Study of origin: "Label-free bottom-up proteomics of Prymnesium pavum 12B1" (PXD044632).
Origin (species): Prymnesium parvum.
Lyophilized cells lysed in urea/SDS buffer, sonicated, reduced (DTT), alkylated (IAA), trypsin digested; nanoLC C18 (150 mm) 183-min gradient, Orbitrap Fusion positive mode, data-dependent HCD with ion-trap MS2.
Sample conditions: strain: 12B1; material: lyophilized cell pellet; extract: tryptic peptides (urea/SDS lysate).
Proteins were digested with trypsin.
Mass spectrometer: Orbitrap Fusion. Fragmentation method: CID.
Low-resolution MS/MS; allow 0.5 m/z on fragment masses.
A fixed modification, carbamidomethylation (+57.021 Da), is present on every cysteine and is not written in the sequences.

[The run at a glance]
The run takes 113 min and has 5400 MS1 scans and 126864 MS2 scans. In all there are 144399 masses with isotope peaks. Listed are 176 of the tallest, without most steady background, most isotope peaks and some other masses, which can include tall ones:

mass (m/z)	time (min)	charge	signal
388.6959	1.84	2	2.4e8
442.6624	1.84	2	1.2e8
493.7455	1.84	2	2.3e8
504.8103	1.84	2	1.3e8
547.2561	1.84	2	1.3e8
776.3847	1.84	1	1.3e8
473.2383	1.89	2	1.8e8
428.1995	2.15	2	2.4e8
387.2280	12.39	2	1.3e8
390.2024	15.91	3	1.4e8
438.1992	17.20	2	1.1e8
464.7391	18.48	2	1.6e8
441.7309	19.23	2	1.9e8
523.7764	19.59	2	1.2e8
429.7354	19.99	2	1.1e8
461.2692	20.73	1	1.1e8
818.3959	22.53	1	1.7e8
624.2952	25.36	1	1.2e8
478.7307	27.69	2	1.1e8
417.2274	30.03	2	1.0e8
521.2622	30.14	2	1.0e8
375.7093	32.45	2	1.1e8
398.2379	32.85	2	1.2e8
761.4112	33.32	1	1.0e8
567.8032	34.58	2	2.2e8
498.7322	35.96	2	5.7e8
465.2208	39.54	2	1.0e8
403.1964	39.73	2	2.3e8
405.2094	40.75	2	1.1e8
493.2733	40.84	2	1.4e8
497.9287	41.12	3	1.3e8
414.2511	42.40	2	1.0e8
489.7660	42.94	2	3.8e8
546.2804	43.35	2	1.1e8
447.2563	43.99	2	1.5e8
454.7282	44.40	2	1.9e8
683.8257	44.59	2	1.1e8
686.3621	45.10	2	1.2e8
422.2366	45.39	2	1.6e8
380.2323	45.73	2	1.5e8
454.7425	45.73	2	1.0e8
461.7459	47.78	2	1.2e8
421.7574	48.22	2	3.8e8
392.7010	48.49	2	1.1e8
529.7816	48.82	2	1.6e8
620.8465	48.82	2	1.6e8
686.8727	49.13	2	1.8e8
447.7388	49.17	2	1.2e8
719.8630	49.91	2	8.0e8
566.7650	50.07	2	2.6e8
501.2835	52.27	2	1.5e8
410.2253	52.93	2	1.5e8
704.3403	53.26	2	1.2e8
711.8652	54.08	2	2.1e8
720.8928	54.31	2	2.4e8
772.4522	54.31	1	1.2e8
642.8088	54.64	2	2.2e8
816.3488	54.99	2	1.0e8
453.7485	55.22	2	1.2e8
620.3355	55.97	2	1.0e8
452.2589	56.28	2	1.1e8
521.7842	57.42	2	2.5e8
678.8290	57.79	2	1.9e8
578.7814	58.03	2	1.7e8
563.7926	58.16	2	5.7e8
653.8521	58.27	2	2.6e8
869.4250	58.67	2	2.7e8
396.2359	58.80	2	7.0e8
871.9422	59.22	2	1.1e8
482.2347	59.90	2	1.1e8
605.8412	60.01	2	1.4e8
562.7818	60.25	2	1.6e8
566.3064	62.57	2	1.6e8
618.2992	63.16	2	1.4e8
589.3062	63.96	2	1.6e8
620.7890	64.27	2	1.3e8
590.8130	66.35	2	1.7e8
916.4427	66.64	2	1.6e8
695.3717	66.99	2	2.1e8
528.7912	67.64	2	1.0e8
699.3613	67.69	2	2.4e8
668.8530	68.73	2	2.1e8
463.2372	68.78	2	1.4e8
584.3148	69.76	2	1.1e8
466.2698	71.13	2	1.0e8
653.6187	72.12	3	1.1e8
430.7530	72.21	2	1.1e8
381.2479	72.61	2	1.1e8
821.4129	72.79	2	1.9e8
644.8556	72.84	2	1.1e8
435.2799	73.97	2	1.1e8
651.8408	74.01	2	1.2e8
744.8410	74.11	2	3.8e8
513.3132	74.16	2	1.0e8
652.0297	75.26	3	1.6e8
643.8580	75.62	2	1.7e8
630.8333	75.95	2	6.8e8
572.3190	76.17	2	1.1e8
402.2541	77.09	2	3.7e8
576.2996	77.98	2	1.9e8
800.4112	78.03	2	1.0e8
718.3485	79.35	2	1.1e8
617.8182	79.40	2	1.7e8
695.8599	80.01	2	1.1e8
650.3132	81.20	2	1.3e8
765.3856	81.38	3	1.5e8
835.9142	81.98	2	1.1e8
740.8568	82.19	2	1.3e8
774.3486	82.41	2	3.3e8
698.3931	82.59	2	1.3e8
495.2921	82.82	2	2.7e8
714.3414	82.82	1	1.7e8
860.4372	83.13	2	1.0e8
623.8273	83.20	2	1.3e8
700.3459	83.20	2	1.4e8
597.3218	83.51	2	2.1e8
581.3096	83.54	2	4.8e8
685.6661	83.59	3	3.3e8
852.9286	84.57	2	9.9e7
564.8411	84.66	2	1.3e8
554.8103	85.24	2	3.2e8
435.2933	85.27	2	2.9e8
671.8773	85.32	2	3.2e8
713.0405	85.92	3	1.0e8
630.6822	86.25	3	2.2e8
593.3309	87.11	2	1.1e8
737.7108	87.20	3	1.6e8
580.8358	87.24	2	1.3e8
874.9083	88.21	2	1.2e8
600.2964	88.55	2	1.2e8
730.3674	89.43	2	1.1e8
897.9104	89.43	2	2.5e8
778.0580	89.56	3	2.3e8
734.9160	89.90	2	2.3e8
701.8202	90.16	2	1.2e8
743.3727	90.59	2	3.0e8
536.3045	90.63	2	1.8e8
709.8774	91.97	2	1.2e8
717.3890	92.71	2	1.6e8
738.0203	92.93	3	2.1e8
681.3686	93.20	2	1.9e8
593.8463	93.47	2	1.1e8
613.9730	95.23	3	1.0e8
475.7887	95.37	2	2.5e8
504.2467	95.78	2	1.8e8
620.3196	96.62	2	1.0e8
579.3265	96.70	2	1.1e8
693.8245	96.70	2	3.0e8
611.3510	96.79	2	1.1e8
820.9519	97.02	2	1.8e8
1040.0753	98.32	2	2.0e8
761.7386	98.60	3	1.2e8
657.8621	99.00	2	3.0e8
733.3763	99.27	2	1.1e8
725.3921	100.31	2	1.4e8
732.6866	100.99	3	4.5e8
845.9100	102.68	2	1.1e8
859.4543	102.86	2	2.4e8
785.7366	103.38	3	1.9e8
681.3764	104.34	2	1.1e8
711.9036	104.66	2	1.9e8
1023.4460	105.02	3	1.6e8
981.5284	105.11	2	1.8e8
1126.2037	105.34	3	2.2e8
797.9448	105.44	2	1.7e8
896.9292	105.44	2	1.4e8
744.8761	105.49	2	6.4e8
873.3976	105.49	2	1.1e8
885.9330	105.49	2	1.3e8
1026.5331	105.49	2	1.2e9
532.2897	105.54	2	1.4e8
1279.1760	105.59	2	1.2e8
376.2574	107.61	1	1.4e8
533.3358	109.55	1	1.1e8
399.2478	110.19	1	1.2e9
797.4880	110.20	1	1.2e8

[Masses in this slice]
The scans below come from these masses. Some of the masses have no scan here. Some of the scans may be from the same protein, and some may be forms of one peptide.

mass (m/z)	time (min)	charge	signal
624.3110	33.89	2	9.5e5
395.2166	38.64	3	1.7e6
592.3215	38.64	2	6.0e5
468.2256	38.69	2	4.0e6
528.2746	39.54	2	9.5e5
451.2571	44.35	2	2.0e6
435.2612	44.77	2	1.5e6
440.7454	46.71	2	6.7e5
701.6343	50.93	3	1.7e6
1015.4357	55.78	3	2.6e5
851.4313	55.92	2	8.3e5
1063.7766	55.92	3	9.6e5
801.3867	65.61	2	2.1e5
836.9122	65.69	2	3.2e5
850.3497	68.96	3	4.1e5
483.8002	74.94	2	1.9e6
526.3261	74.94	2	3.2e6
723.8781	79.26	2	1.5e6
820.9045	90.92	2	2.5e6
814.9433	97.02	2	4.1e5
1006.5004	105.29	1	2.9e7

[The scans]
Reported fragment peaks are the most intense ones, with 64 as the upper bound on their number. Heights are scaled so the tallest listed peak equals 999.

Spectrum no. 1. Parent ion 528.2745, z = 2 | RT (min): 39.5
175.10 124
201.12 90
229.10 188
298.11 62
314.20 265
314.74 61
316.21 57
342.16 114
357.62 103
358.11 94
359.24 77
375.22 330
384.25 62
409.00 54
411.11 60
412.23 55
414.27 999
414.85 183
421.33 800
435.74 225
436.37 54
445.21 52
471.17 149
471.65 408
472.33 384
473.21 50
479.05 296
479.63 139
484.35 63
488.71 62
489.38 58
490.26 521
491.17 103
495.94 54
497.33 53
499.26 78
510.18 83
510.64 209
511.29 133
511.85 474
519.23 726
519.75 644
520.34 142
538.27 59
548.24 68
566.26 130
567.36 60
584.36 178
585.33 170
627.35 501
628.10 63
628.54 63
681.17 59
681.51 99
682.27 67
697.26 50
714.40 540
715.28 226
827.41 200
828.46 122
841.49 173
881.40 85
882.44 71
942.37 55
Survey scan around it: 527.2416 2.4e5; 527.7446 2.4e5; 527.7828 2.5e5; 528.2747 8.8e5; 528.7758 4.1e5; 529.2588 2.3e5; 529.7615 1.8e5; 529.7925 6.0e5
Proposed peptide: LDLSHDTVR
Reliability: 0.99
Source protein: NADH-cytochrome b5 reductase (AB1Y20_023519, A0AB34JGY7)
Peak labels: 414.27 is y7 2+, 519.23 is parent-H2O 2+, 714.40 is y6, 490.26 is y4, 627.35 is y5, 471.65 is y8 2+, 375.22 is y3, 314.20 is a3, 715.28 is y6 iso1, 827.41 is y7, 229.10 is b2, 566.26 is b5, 175.10 is y1, 828.46 is y7 iso1, 342.16 is b3, 357.62 is y6 2+, 491.17 is y4 iso1, 201.12 is a2, 881.40 is b8, 548.24 is b5-H2O, 567.36 is b5 iso1, 681.17 is b6, 538.27 is a5, 942.37 is y8, 697.26 is y6-NH3

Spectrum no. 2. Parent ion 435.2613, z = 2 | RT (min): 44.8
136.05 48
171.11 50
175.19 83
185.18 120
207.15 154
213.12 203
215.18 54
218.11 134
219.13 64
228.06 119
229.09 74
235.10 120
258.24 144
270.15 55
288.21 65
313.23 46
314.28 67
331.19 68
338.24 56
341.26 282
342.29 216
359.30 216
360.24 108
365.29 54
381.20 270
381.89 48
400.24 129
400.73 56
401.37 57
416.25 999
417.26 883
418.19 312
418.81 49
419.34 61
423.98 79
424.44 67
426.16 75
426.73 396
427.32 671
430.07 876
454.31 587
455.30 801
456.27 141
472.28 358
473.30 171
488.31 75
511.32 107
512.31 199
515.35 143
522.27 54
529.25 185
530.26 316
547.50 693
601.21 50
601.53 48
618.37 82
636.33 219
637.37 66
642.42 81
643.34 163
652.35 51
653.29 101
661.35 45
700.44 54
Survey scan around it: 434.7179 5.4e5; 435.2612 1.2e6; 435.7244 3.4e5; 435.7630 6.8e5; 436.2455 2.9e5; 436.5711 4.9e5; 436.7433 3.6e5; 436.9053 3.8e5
Proposed peptide: AGVLLGPSR
Reliability: 0.99
Source protein: Uncharacterized protein (AB1Y20_014788, A0AB34IBP6)
Peak labels: 416.25 is y4, 454.31 is b5, 426.73 is parent-H2O 2+, 341.26 is b4, 359.30 is y3, 512.31 is y5-NH3, 529.25 is y5, 228.06 is b3, 511.32 is b6, 175.19 is y1, 642.42 is y6

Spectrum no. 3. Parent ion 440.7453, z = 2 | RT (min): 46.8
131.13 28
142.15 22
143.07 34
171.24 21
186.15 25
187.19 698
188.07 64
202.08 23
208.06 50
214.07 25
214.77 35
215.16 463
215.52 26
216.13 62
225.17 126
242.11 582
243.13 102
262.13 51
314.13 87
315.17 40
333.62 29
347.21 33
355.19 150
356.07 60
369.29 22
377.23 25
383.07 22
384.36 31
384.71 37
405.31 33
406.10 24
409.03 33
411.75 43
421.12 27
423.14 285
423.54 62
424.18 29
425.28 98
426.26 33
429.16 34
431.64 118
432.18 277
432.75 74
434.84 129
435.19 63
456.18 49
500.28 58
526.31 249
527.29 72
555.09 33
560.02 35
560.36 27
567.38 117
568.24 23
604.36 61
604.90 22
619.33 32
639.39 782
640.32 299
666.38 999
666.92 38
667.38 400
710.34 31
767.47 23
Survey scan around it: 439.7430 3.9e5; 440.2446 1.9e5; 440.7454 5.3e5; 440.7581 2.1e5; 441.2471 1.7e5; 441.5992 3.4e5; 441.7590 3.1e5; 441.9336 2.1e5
Proposed peptide: LQITYSR
Reliability: 0.99
Source protein: C2 domain-containing protein (AB1Y20_008771, A0AB34IU58)
Peak labels: 639.39 is y5, 242.11 is b2, 640.32 is y5 iso1, 526.31 is y4, 355.19 is b3, 225.17 is b2-NH3, 431.64 is parent-H2O 2+, 425.28 is y3, 527.29 is y4 iso1, 262.13 is y2, 426.26 is y3 iso1, 619.33 is b5, 767.47 is y6

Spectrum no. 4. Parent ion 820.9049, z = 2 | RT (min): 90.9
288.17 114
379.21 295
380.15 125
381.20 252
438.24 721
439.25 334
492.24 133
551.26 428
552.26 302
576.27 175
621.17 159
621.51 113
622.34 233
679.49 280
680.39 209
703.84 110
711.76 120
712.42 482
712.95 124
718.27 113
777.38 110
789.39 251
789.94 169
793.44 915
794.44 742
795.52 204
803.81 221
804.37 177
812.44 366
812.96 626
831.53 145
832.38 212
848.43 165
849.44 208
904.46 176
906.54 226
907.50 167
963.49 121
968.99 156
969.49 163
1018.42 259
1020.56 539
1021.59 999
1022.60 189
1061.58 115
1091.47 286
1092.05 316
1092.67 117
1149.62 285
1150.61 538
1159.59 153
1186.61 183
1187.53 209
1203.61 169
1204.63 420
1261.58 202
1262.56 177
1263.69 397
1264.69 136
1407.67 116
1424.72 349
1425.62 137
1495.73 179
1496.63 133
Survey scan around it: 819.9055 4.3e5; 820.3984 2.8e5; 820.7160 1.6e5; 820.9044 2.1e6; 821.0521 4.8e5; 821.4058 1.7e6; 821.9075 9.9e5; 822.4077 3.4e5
Proposed peptide: FACLENLNQLGYAK
Reliability: 0.99
Source protein: NADH-cytochrome b5 reductase (AB1Y20_023519, A0AB34JGY7)
Peak labels: 793.44 is y7, 438.24 is y4, 1020.56 is y9, 551.26 is y5, 379.21 is b3, 1149.62 is y10, 679.49 is y6, 381.20 is y3, 906.54 is y8, 1186.61 is b10-NH3, 1203.61 is b10, 907.50 is y8 iso1, 848.43 is b7, 621.17 is b5, 492.24 is b4, 718.27 is b6-NH3

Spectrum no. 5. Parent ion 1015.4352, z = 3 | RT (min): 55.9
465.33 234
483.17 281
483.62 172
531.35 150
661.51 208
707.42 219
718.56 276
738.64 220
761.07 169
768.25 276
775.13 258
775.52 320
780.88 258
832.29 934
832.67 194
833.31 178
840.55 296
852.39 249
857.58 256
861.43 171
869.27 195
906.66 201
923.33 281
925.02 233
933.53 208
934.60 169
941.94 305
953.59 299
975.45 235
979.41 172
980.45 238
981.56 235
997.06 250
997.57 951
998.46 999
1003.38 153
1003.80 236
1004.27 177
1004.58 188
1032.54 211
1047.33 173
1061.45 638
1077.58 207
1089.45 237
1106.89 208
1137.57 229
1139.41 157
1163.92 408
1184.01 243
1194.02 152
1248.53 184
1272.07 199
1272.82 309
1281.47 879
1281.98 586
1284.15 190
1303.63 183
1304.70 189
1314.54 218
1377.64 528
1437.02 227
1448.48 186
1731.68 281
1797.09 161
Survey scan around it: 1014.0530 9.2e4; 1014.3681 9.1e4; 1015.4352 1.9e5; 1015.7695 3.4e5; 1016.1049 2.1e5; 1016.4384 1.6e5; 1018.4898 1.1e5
Proposed peptide: NGTPLPNTGATDGGAGETGGADEATGGGGDDQAR
Reliability: 0.90
Source protein: C2 domain-containing protein (AB1Y20_008771, A0AB34IU58)
Peak labels: 832.29 is y9, 1281.47 is y29 2+, 1061.45 is y24 2+, 1377.64 is y31-H2O 2+, 1163.92 is b27 2+, 775.52 is y8, 953.59 is y22 2+, 483.17 is b5, 923.33 is b10, 768.25 is y17 2+, 852.39 is b9, 925.02 is y21 2+, 1437.02 is y32 2+, 933.53 is y10, 1106.89 is b25 2+, 832.67 is y18 2+, 1248.53 is y13, 1004.27 is y11, 1139.41 is b12

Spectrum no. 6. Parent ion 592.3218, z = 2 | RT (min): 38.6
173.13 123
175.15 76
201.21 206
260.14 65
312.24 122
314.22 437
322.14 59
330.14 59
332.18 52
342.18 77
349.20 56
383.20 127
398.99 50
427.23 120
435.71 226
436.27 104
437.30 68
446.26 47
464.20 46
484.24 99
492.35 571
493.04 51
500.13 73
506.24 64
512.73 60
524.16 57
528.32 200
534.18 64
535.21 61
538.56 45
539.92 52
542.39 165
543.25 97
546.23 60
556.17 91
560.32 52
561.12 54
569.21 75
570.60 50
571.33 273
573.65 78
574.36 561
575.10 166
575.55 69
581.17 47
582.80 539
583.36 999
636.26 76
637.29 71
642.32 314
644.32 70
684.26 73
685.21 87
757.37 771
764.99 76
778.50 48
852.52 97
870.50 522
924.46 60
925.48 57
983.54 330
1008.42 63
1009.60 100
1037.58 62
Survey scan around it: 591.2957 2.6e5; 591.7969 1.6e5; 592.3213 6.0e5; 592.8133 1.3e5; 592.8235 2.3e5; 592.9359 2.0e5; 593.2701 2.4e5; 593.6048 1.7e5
Proposed peptide: TVLIDASTAHR
Reliability: 0.99
Source protein: Semialdehyde dehydrogenase NAD-binding domain-containing protein (AB1Y20_015396, A0AB34K1D2)
Peak labels: 583.36 is parent-H2O 2+, 757.37 is y7, 492.35 is y9 2+, 870.50 is y8, 314.22 is b3, 983.54 is y9, 642.32 is y6, 571.33 is y5, 435.71 is y8 2+, 201.21 is b2, 542.39 is b5, 383.20 is y3, 173.13 is a2, 312.24 is y2, 427.23 is b4, 1009.60 is b10, 484.24 is y4, 852.52 is y8-H2O, 175.15 is y1

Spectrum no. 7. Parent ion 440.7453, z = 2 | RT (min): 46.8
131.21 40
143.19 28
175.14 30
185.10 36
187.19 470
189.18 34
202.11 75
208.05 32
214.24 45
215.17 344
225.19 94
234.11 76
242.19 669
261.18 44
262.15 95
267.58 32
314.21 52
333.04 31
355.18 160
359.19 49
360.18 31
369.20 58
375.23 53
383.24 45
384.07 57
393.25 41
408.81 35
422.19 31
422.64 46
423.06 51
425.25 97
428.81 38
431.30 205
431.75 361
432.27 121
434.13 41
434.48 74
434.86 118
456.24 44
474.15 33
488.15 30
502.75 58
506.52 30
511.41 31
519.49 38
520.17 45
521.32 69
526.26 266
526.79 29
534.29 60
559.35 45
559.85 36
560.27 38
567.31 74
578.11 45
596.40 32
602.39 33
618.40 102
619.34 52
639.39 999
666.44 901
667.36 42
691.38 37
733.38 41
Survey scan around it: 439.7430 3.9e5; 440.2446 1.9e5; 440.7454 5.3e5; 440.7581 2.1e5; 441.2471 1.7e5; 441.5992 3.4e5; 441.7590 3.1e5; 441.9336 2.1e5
The same precursor as scan 3 and at about the same time. Recurring here: that scan's b2, b3, y2, y3, y4 and y5.
Proposed peptide: LQITYSR
Reliability: 0.99
Source protein: C2 domain-containing protein (AB1Y20_008771, A0AB34IU58)
Peak labels: 639.39 is y5, 242.19 is b2, 431.75 is parent-H2O 2+, 526.26 is y4, 355.18 is b3, 425.25 is y3, 262.15 is y2, 225.19 is b2-NH3, 214.24 is a2, 456.24 is b4, 602.39 is b5-NH3, 175.14 is y1

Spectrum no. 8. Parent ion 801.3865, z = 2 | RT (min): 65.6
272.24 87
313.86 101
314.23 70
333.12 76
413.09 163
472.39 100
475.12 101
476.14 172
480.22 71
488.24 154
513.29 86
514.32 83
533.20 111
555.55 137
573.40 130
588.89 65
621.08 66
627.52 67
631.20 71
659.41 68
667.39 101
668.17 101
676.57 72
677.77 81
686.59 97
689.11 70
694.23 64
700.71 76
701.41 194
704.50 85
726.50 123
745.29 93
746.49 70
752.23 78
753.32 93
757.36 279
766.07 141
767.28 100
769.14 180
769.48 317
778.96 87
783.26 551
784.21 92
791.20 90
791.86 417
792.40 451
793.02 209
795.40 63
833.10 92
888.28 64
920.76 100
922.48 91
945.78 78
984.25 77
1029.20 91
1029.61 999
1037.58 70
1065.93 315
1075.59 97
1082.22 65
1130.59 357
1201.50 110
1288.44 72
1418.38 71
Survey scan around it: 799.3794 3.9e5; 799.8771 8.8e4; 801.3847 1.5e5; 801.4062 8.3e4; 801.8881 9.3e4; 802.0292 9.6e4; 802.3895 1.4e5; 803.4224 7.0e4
Proposed peptide: SLLSATPGGEGVGGDER
Reliability: 0.99
Source protein: RCC1-like domain-containing protein (AB1Y20_010894, A0AB34ISP7)
Peak labels: 1029.61 is y11, 792.40 is parent-H2O 2+, 1130.59 is y12, 701.41 is y15 2+, 476.14 is y4, 573.40 is b6, 533.20 is y5, 1201.50 is y13, 472.39 is b5, 1288.44 is y14, 314.23 is b3, 689.11 is y7

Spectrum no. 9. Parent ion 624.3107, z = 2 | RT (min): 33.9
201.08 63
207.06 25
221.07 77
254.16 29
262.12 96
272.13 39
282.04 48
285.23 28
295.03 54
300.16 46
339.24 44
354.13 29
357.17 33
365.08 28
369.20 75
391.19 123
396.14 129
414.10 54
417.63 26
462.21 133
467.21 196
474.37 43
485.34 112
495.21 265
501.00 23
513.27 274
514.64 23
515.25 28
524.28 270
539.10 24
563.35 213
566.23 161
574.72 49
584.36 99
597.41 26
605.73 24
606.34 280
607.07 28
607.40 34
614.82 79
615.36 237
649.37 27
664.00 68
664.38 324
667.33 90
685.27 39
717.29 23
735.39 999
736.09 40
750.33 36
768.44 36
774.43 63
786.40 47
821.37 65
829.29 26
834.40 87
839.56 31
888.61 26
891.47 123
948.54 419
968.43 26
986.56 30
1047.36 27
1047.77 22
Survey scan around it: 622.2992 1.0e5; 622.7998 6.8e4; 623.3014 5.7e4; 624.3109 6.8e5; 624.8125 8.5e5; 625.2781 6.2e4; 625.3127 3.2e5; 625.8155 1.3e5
Proposed peptide: EAVGGVATTAESR
Reliability: 0.99
Source protein: Fimbrin (AB1Y20_021657, A0AB34JL97)
Peak labels: 735.39 is y7, 948.54 is y10, 664.38 is y6, 513.27 is b6, 524.28 is y11 2+, 495.21 is b6-H2O, 615.36 is parent-H2O 2+, 563.35 is y5, 566.23 is b7-H2O, 462.21 is y4, 396.14 is b5-H2O, 891.47 is y9, 391.19 is y3, 584.36 is b7, 262.12 is y2, 667.33 is b8-H2O, 834.40 is y8, 201.08 is b2, 786.40 is b9, 300.16 is b3, 339.24 is b4-H2O, 685.27 is b8, 272.13 is a3, 768.44 is b9-H2O, 357.17 is b4, 986.56 is b11, 968.43 is b11-H2O, 717.29 is y7-H2O

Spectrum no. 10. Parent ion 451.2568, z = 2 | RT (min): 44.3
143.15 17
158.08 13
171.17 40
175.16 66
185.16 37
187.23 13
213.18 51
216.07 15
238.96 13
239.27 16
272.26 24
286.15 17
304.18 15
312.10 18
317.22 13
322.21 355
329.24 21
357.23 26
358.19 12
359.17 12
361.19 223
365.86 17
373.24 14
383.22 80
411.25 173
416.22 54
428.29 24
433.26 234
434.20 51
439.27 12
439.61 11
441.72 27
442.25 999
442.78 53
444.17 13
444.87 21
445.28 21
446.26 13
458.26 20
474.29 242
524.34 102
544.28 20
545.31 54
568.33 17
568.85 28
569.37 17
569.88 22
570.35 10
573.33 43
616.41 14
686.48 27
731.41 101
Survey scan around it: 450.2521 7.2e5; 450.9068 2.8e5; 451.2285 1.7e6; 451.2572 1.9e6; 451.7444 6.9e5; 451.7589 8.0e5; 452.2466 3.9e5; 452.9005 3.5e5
Proposed peptide: QSLVLGER
Reliability: 0.90
Source protein: NADH-cytochrome b5 reductase (AB1Y20_023519, A0AB34JGY7)
Peak labels: 442.25 is parent-H2O 2+, 474.29 is y4, 361.19 is y3, 411.25 is b4-NH3, 524.34 is b5-NH3, 175.16 is y1, 573.33 is y5, 686.48 is y6, 428.29 is b4, 329.24 is b3

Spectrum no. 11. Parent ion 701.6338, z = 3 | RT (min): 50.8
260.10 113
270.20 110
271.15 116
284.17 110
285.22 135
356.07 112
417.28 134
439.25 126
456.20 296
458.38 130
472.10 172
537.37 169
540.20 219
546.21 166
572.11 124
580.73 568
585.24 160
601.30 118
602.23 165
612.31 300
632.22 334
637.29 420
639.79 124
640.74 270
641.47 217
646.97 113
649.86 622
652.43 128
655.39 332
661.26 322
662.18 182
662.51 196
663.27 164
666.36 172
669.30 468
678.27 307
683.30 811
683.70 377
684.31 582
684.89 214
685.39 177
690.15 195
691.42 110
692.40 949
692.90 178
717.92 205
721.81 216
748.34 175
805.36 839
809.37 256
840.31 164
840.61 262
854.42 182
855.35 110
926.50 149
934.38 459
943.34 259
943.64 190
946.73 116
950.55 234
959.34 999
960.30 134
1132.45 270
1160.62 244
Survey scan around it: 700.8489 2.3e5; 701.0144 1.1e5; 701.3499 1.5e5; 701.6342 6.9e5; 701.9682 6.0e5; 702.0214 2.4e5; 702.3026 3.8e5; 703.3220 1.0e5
Proposed peptide: GQWNGREDPEEGSDEIER
Reliability: 0.99
Source protein: NADH-cytochrome b5 reductase (AB1Y20_023519, A0AB34JGY7)
Peak labels: 959.34 is y16 2+, 805.36 is y7, 649.86 is b11 2+, 580.73 is y10 2+, 669.30 is b12-H2O 2+, 934.38 is y8, 661.26 is y5, 678.27 is b12 2+, 640.74 is b11-H2O 2+, 943.34 is b8, 809.37 is y14 2+, 1160.62 is y10, 540.20 is y14 3+, 721.81 is b13 2+, 662.18 is y5 iso1, 748.34 is y6, 546.21 is y4, 585.24 is b10 2+, 417.28 is y3

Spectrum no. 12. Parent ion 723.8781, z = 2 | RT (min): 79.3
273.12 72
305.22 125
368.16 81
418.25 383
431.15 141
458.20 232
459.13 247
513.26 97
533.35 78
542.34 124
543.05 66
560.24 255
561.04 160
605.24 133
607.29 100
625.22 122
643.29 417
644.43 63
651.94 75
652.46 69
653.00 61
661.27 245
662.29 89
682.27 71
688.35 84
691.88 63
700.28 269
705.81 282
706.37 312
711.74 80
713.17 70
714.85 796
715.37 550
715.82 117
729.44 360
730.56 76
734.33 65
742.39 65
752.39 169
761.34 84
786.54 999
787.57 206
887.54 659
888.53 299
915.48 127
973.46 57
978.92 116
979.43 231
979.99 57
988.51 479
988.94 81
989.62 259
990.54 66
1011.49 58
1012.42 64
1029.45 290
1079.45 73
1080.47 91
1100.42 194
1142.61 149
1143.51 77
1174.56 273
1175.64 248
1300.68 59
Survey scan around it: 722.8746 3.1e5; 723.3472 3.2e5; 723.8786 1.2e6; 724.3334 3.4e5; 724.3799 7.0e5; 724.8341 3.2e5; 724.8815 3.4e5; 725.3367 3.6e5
Proposed peptide: GSQWTTGPTILGTK
Reliability: 0.99
Source protein: Cytochrome b561 bacterial/Ni-hydrogenase domain-containing protein (AB1Y20_003938, A0AB34J589)
Peak labels: 786.54 is y8, 714.85 is parent-H2O 2+, 887.54 is y9, 988.51 is y10, 643.29 is b6-H2O, 418.25 is y4, 729.44 is y7, 888.53 is y9 iso1, 1029.45 is b10, 1174.56 is y11, 700.28 is b7-H2O, 560.24 is b5, 1175.64 is y11 iso1, 459.13 is b4, 661.27 is b6, 787.57 is y8 iso1, 1142.61 is b11, 431.15 is a4, 305.22 is y3, 542.34 is b5-H2O, 513.26 is y5-H2O, 662.29 is b6 iso1, 1143.51 is b11 iso1, 730.56 is y7 iso1, 651.94 is y12 2+, 273.12 is b3, 543.05 is b5-NH3, 1012.42 is b10-NH3, 644.43 is b6-H2O iso1, 1300.68 is b13, 1011.49 is b10-H2O

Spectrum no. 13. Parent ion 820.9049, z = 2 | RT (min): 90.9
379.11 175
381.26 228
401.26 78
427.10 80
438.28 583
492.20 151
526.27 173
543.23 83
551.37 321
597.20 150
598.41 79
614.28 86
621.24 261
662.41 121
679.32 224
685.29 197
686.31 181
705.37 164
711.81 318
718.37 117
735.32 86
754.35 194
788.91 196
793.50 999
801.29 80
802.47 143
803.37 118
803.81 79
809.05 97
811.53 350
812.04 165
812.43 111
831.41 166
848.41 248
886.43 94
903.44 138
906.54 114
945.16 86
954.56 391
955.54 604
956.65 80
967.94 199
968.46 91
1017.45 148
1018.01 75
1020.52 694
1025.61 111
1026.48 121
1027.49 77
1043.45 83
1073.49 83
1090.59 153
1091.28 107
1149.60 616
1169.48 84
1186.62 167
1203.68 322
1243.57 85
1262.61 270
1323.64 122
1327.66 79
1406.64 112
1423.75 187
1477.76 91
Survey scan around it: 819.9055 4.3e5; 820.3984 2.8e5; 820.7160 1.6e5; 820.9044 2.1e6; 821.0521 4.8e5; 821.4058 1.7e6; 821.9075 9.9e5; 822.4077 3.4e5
The same precursor as scan 4 and at about the same time. Shared peaks include that scan's y3, y4, y5, y6, y7, y8, y9 and y10.
Proposed peptide: FACLENLNQLGYAK
Reliability: 0.99
Source protein: NADH-cytochrome b5 reductase (AB1Y20_023519, A0AB34JGY7)
Peak labels: 793.50 is y7, 1020.52 is y9, 1149.60 is y10, 438.28 is y4, 811.53 is parent-H2O 2+, 1203.68 is b10, 551.37 is y5, 711.81 is y12 2+, 1262.61 is y11, 621.24 is b5, 848.41 is b7, 381.26 is y3, 679.32 is y6, 1423.75 is b12, 379.11 is b3, 1186.62 is b10-NH3, 831.41 is b7-NH3, 1090.59 is b9, 492.20 is b4, 662.41 is y6-NH3, 718.37 is b6-NH3, 906.54 is y8, 1406.64 is b12-NH3, 1477.76 is b13-NH3, 735.32 is b6, 1243.57 is b11-NH3, 1073.49 is b9-NH3

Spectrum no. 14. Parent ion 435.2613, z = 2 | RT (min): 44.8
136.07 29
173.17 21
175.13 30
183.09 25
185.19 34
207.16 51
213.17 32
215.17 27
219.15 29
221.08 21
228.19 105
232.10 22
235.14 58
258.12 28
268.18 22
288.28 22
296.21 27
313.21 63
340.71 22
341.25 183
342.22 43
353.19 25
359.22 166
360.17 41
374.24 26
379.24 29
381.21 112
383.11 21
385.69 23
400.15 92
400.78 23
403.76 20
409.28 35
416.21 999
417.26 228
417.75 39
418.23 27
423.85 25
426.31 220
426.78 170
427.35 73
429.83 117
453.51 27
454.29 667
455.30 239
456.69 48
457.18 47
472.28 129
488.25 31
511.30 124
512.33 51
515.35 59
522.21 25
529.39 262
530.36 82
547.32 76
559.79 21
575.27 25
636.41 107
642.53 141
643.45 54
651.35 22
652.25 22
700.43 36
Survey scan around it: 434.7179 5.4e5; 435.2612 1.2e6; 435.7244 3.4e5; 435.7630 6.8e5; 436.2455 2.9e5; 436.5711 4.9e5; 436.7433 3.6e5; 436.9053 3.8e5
The same precursor as scan 2 and at about the same time. Recurring here: scan 2's b4, b5, b6, y1, y3, y4, y5 and y6.
Proposed peptide: AGVLLGPSR
Reliability: 0.99
Source protein: Uncharacterized protein (AB1Y20_014788, A0AB34IBP6)
Peak labels: 416.21 is y4, 454.29 is b5, 529.39 is y5, 455.30 is b5 iso1, 417.26 is y4 iso1, 341.25 is b4, 359.22 is y3, 642.53 is y6, 511.30 is b6, 228.19 is b3, 530.36 is y5 iso1, 643.45 is y6 iso1, 360.17 is y3 iso1, 175.13 is y1

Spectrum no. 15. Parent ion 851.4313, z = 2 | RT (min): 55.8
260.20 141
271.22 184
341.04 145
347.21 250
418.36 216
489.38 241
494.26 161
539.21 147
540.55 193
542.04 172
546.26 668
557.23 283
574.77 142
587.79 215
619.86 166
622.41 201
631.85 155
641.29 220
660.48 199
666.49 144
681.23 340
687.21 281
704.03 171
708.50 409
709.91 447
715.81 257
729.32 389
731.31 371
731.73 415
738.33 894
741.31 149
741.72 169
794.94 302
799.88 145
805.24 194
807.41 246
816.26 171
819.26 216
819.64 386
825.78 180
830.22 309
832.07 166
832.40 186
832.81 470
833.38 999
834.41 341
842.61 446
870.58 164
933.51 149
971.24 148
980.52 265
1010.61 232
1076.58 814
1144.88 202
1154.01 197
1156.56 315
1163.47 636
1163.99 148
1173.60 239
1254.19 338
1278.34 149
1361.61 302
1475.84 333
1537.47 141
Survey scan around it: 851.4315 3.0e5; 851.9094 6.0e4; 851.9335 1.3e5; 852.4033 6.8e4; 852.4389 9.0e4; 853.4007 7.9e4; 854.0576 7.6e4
Proposed peptide: LIGGPTSDETGQGAASIK
Reliability: 0.99
Source protein: C2 domain-containing protein (AB1Y20_008771, A0AB34IU58)
Peak labels: 738.33 is y16 2+, 1076.58 is y11, 546.26 is y6, 1163.47 is y12, 832.81 is y9, 709.91 is y15 2+, 842.61 is parent-H2O 2+, 731.31 is y8, 681.23 is y14 2+, 1475.84 is y16, 1156.56 is b12, 794.94 is y17 2+, 1361.61 is y14, 347.21 is y3, 489.38 is y5, 1010.61 is b11-H2O, 418.36 is y4, 870.58 is b9, 741.31 is b8, 539.21 is b6, 341.04 is b4, 260.20 is y2

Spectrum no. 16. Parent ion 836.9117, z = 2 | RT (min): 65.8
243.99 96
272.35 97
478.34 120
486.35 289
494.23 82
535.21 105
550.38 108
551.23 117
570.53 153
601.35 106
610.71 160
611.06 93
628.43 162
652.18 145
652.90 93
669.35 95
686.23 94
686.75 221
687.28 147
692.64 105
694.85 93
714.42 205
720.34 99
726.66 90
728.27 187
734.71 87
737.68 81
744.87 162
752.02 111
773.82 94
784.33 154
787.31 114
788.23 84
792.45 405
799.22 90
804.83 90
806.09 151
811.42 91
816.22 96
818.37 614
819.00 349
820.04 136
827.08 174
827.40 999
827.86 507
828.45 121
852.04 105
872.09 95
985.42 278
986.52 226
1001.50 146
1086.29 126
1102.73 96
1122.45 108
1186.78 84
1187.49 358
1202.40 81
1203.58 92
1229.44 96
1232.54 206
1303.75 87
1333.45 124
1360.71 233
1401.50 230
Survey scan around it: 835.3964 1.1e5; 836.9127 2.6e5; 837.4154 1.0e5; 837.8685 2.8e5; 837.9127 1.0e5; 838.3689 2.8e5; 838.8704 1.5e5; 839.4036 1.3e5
Proposed peptide: LAQGACAGQCGITLPR
Reliability: 0.99
Source protein: Uncharacterized protein (AB1Y20_005883, A0AB34J124)
Peak labels: 827.86 is parent-H2O 2+, 1187.49 is b12, 486.35 is y4, 1360.71 is y13, 1401.50 is b14, 1232.54 is y11, 744.87 is y14 2+, 1001.50 is y9, 601.35 is b6

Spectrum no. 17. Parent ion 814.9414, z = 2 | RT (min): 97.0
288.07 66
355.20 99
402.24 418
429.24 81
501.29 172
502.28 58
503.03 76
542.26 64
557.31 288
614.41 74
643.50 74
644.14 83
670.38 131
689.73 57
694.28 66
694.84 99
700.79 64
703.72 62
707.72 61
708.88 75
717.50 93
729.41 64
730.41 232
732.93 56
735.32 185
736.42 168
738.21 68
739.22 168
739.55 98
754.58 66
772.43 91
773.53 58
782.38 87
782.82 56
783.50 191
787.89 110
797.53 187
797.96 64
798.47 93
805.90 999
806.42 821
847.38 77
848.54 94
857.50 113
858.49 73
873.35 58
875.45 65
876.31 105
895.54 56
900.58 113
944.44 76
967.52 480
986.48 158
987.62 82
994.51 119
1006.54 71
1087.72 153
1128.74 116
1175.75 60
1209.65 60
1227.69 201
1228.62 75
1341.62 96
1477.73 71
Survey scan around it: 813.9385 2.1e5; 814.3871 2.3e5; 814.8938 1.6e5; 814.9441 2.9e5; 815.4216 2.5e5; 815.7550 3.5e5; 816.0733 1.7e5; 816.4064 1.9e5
Proposed peptide: VITDLTEQDLVNLR
Reliability: 0.99
Source protein: MI domain-containing protein (AB1Y20_022124, A0AB34JGB4)
Peak labels: 805.90 is parent-H2O 2+, 402.24 is y3, 1227.69 is b11, 501.29 is y4, 986.48 is y8, 1087.72 is y9, 1128.74 is b10, 857.50 is y7, 900.58 is b8, 1341.62 is b12, 772.43 is b7, 987.62 is y8 iso1, 429.24 is b4, 708.88 is y12 2+, 1228.62 is b11 iso1, 643.50 is b6, 614.41 is y5, 858.49 is y7 iso1, 288.07 is y2, 754.58 is b7-H2O, 542.26 is b5, 729.41 is y6, 1209.65 is b11-H2O, 773.53 is b7 iso1, 502.28 is y4 iso1

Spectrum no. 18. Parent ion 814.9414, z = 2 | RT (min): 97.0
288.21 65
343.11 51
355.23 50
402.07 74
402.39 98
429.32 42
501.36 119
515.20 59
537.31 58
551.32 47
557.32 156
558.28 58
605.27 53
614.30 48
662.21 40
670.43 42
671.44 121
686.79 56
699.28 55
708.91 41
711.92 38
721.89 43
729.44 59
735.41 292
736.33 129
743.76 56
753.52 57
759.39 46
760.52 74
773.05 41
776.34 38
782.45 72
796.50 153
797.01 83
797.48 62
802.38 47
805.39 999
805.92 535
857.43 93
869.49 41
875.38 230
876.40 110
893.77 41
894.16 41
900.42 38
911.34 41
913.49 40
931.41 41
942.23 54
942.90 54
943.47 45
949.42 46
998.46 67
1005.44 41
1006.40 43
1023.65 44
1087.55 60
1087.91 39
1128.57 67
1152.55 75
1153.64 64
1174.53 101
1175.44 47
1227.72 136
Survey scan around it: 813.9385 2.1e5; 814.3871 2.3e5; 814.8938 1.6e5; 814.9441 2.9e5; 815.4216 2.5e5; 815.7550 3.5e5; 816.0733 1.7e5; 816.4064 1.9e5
The same precursor as scan 17 and at about the same time. Recurring here: scan 17's y2, y3, y4, y5, y6, y7, y9 and y12 2+.
Proposed peptide: VITDLTEQDLVNLR
Reliability: 0.99
Source protein: MI domain-containing protein (AB1Y20_022124, A0AB34JGB4)
Peak labels: 805.92 is parent-H2O 2+, 1227.72 is b11, 501.36 is y4, 402.39 is y3, 857.43 is y7, 998.46 is b9-NH3, 1128.57 is b10, 288.21 is y2, 1087.55 is y9, 729.44 is y6, 614.30 is y5, 708.91 is y12 2+, 900.42 is b8

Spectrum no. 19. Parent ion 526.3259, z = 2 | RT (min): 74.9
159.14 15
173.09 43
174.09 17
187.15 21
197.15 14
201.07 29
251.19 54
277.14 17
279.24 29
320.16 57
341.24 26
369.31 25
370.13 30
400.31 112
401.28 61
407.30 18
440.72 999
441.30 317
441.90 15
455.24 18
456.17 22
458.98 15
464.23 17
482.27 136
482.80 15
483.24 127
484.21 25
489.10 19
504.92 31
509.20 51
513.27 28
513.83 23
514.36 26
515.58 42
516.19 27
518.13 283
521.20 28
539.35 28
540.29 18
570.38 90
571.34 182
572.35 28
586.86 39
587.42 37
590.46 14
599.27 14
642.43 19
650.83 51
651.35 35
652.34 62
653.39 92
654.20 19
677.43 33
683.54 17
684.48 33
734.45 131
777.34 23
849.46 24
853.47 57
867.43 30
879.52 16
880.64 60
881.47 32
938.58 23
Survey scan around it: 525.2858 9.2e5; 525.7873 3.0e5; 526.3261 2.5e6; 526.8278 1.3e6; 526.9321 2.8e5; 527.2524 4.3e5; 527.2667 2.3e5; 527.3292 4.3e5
Proposed peptide: ATPVLGLPVGK
Reliability: 0.99
Source protein: NADH-cytochrome b5 reductase (AB1Y20_023519, A0AB34JGY7)
Peak labels: 440.72 is y9 2+, 518.13 is parent-NH3 2+, 482.27 is b5, 400.31 is y4, 570.38 is y6, 652.34 is b7, 173.09 is b2, 539.35 is b6, 513.27 is y5, 341.24 is a4, 369.31 is b4, 187.15 is y2-NH3

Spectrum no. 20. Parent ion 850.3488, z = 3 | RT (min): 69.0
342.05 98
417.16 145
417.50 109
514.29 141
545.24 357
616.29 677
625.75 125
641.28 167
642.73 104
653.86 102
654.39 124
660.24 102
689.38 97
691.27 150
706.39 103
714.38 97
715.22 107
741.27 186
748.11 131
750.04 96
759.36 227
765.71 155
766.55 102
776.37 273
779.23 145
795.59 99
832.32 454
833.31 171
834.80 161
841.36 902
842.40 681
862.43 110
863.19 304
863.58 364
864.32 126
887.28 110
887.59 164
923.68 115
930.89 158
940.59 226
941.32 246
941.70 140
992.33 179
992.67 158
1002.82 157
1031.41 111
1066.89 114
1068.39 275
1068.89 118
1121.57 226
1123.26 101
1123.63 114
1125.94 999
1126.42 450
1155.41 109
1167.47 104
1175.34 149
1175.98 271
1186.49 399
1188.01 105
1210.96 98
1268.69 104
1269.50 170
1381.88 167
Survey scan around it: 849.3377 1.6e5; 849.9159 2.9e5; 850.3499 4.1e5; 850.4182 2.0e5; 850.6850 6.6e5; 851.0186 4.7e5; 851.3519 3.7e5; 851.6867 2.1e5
Proposed peptide: GAAVDCDHPPFTCEESCAQLER
Reliability: 0.99
Source protein: J domain-containing protein (AB1Y20_010362, A0AB34IQW2)
Peak labels: 1125.94 is y18 2+, 616.29 is y5, 863.58 is y7, 545.24 is y4, 1068.39 is y17 2+, 776.37 is y6, 1175.98 is y19 2+, 759.36 is y6-NH3, 1121.57 is y9, 992.33 is y8, 641.28 is y10 2+, 887.59 is b16 2+, 834.80 is b15-H2O 2+, 930.89 is y15 2+, 1002.82 is b18 2+, 765.71 is y12 2+, 779.23 is b14 2+, 417.16 is y3, 625.75 is b12-H2O 2+, 1123.63 is b20 2+, 1066.89 is b19 2+, 862.43 is y14 2+, 715.22 is b13 2+, 1188.01 is b21 2+, 1167.47 is b11, 1210.96 is y20 2+, 689.38 is b7

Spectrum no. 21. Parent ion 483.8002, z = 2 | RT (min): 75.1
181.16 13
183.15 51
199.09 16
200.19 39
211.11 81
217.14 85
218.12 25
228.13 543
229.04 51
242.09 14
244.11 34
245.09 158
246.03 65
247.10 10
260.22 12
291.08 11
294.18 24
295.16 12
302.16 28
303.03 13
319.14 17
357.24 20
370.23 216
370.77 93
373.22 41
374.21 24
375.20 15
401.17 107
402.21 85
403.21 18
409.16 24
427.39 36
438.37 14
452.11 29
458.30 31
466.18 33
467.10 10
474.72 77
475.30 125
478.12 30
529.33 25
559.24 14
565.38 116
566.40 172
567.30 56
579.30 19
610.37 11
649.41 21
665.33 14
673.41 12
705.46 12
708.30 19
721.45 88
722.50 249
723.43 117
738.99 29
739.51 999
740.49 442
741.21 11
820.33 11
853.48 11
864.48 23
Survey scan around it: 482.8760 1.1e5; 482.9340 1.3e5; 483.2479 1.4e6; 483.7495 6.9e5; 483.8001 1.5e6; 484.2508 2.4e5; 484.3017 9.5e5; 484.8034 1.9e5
Proposed peptide: INPLATLPK
Reliability: 0.99
Source protein: Cytochrome b561 bacterial/Ni-hydrogenase domain-containing protein (AB1Y20_003938, A0AB34J589)
Peak labels: 739.51 is y7, 228.13 is b2, 740.49 is y7 iso1, 722.50 is y7-NH3, 370.23 is y7 2+, 721.45 is y7-H2O, 211.11 is b2-NH3, 200.19 is a2, 427.39 is y8 2+, 244.11 is y2, 458.30 is y4, 529.33 is y5, 357.24 is y3

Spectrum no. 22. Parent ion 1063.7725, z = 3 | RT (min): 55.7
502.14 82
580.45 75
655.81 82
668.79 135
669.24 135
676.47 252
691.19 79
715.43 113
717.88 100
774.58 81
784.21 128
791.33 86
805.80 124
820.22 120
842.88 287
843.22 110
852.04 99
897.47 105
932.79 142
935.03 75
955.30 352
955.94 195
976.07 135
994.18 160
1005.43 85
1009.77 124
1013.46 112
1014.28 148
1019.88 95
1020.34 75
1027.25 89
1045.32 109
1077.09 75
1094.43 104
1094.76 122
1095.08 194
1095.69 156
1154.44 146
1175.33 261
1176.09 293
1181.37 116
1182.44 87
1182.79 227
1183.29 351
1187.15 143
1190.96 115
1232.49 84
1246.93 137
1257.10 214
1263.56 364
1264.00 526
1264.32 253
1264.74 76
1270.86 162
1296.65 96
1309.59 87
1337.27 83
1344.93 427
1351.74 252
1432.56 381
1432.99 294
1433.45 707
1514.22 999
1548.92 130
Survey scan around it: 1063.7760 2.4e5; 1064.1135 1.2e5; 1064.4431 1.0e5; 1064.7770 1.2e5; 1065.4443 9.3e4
Proposed peptide: no confident match

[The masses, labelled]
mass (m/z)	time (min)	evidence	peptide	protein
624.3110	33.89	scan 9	EAVGGVATTAESR	Fimbrin (A0AB34JL97)
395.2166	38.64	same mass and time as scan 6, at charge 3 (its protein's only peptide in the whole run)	TVLIDASTAHR	Semialdehyde dehydrogenase NAD-binding domain-containing protein (A0AB34K1D2) (rests on one peptide)
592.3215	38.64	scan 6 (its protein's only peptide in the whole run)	TVLIDASTAHR	Semialdehyde dehydrogenase NAD-binding domain-containing protein (A0AB34K1D2) (rests on one peptide)
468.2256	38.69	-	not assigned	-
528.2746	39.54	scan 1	LDLSHDTVR	NADH-cytochrome b5 reductase (A0AB34JGY7)
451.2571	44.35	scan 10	QSLVLGER	NADH-cytochrome b5 reductase (A0AB34JGY7)
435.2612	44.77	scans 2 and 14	AGVLLGPSR	Uncharacterized protein (A0AB34IBP6)
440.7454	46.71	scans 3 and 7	LQITYSR	C2 domain-containing protein (A0AB34IU58)
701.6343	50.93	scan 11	GQWNGREDPEEGSDEIER	NADH-cytochrome b5 reductase (A0AB34JGY7)
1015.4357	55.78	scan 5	NGTPLPNTGATDGGAGETGGADEATGGGGDDQAR	C2 domain-containing protein (A0AB34IU58)
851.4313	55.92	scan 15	LIGGPTSDETGQGAASIK	C2 domain-containing protein (A0AB34IU58)
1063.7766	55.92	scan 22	not assigned	-
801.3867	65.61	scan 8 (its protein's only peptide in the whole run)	SLLSATPGGEGVGGDER	RCC1-like domain-containing protein (A0AB34ISP7) (rests on one peptide)
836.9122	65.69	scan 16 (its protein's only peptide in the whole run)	LAQGACAGQCGITLPR	Uncharacterized protein (A0AB34J124) (rests on one peptide)
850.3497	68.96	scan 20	GAAVDCDHPPFTCEESCAQLER	J domain-containing protein (A0AB34IQW2)
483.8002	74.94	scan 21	INPLATLPK	Cytochrome b561 bacterial/Ni-hydrogenase domain-containing protein (A0AB34J589)
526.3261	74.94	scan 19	ATPVLGLPVGK	NADH-cytochrome b5 reductase (A0AB34JGY7)
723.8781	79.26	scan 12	GSQWTTGPTILGTK	Cytochrome b561 bacterial/Ni-hydrogenase domain-containing protein (A0AB34J589)
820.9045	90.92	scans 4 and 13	FACLENLNQLGYAK	NADH-cytochrome b5 reductase (A0AB34JGY7)
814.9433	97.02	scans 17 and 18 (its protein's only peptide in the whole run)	VITDLTEQDLVNLR	MI domain-containing protein (A0AB34JGB4) (rests on one peptide)
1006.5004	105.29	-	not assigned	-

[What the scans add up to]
- Scans 1, 4, 10, 11, 13 and 19: 5 peptides of NADH-cytochrome b5 reductase (AB1Y20_023519, A0AB34JGY7). These scans cover residues 62-78, 86-96, 111-128 and 314-327 of its 333 residues.
- Scans 3, 5, 7 and 15: 3 peptides of C2 domain-containing protein (AB1Y20_008771, A0AB34IU58). These scans cover residues 331-382 and 1253-1259 of its 1378 residues.
- Scans 12 and 21: 2 peptides of Cytochrome b561 bacterial/Ni-hydrogenase domain-containing protein (AB1Y20_003938, A0AB34J589). These scans cover residues 96-109 and 247-255 of its 255 residues.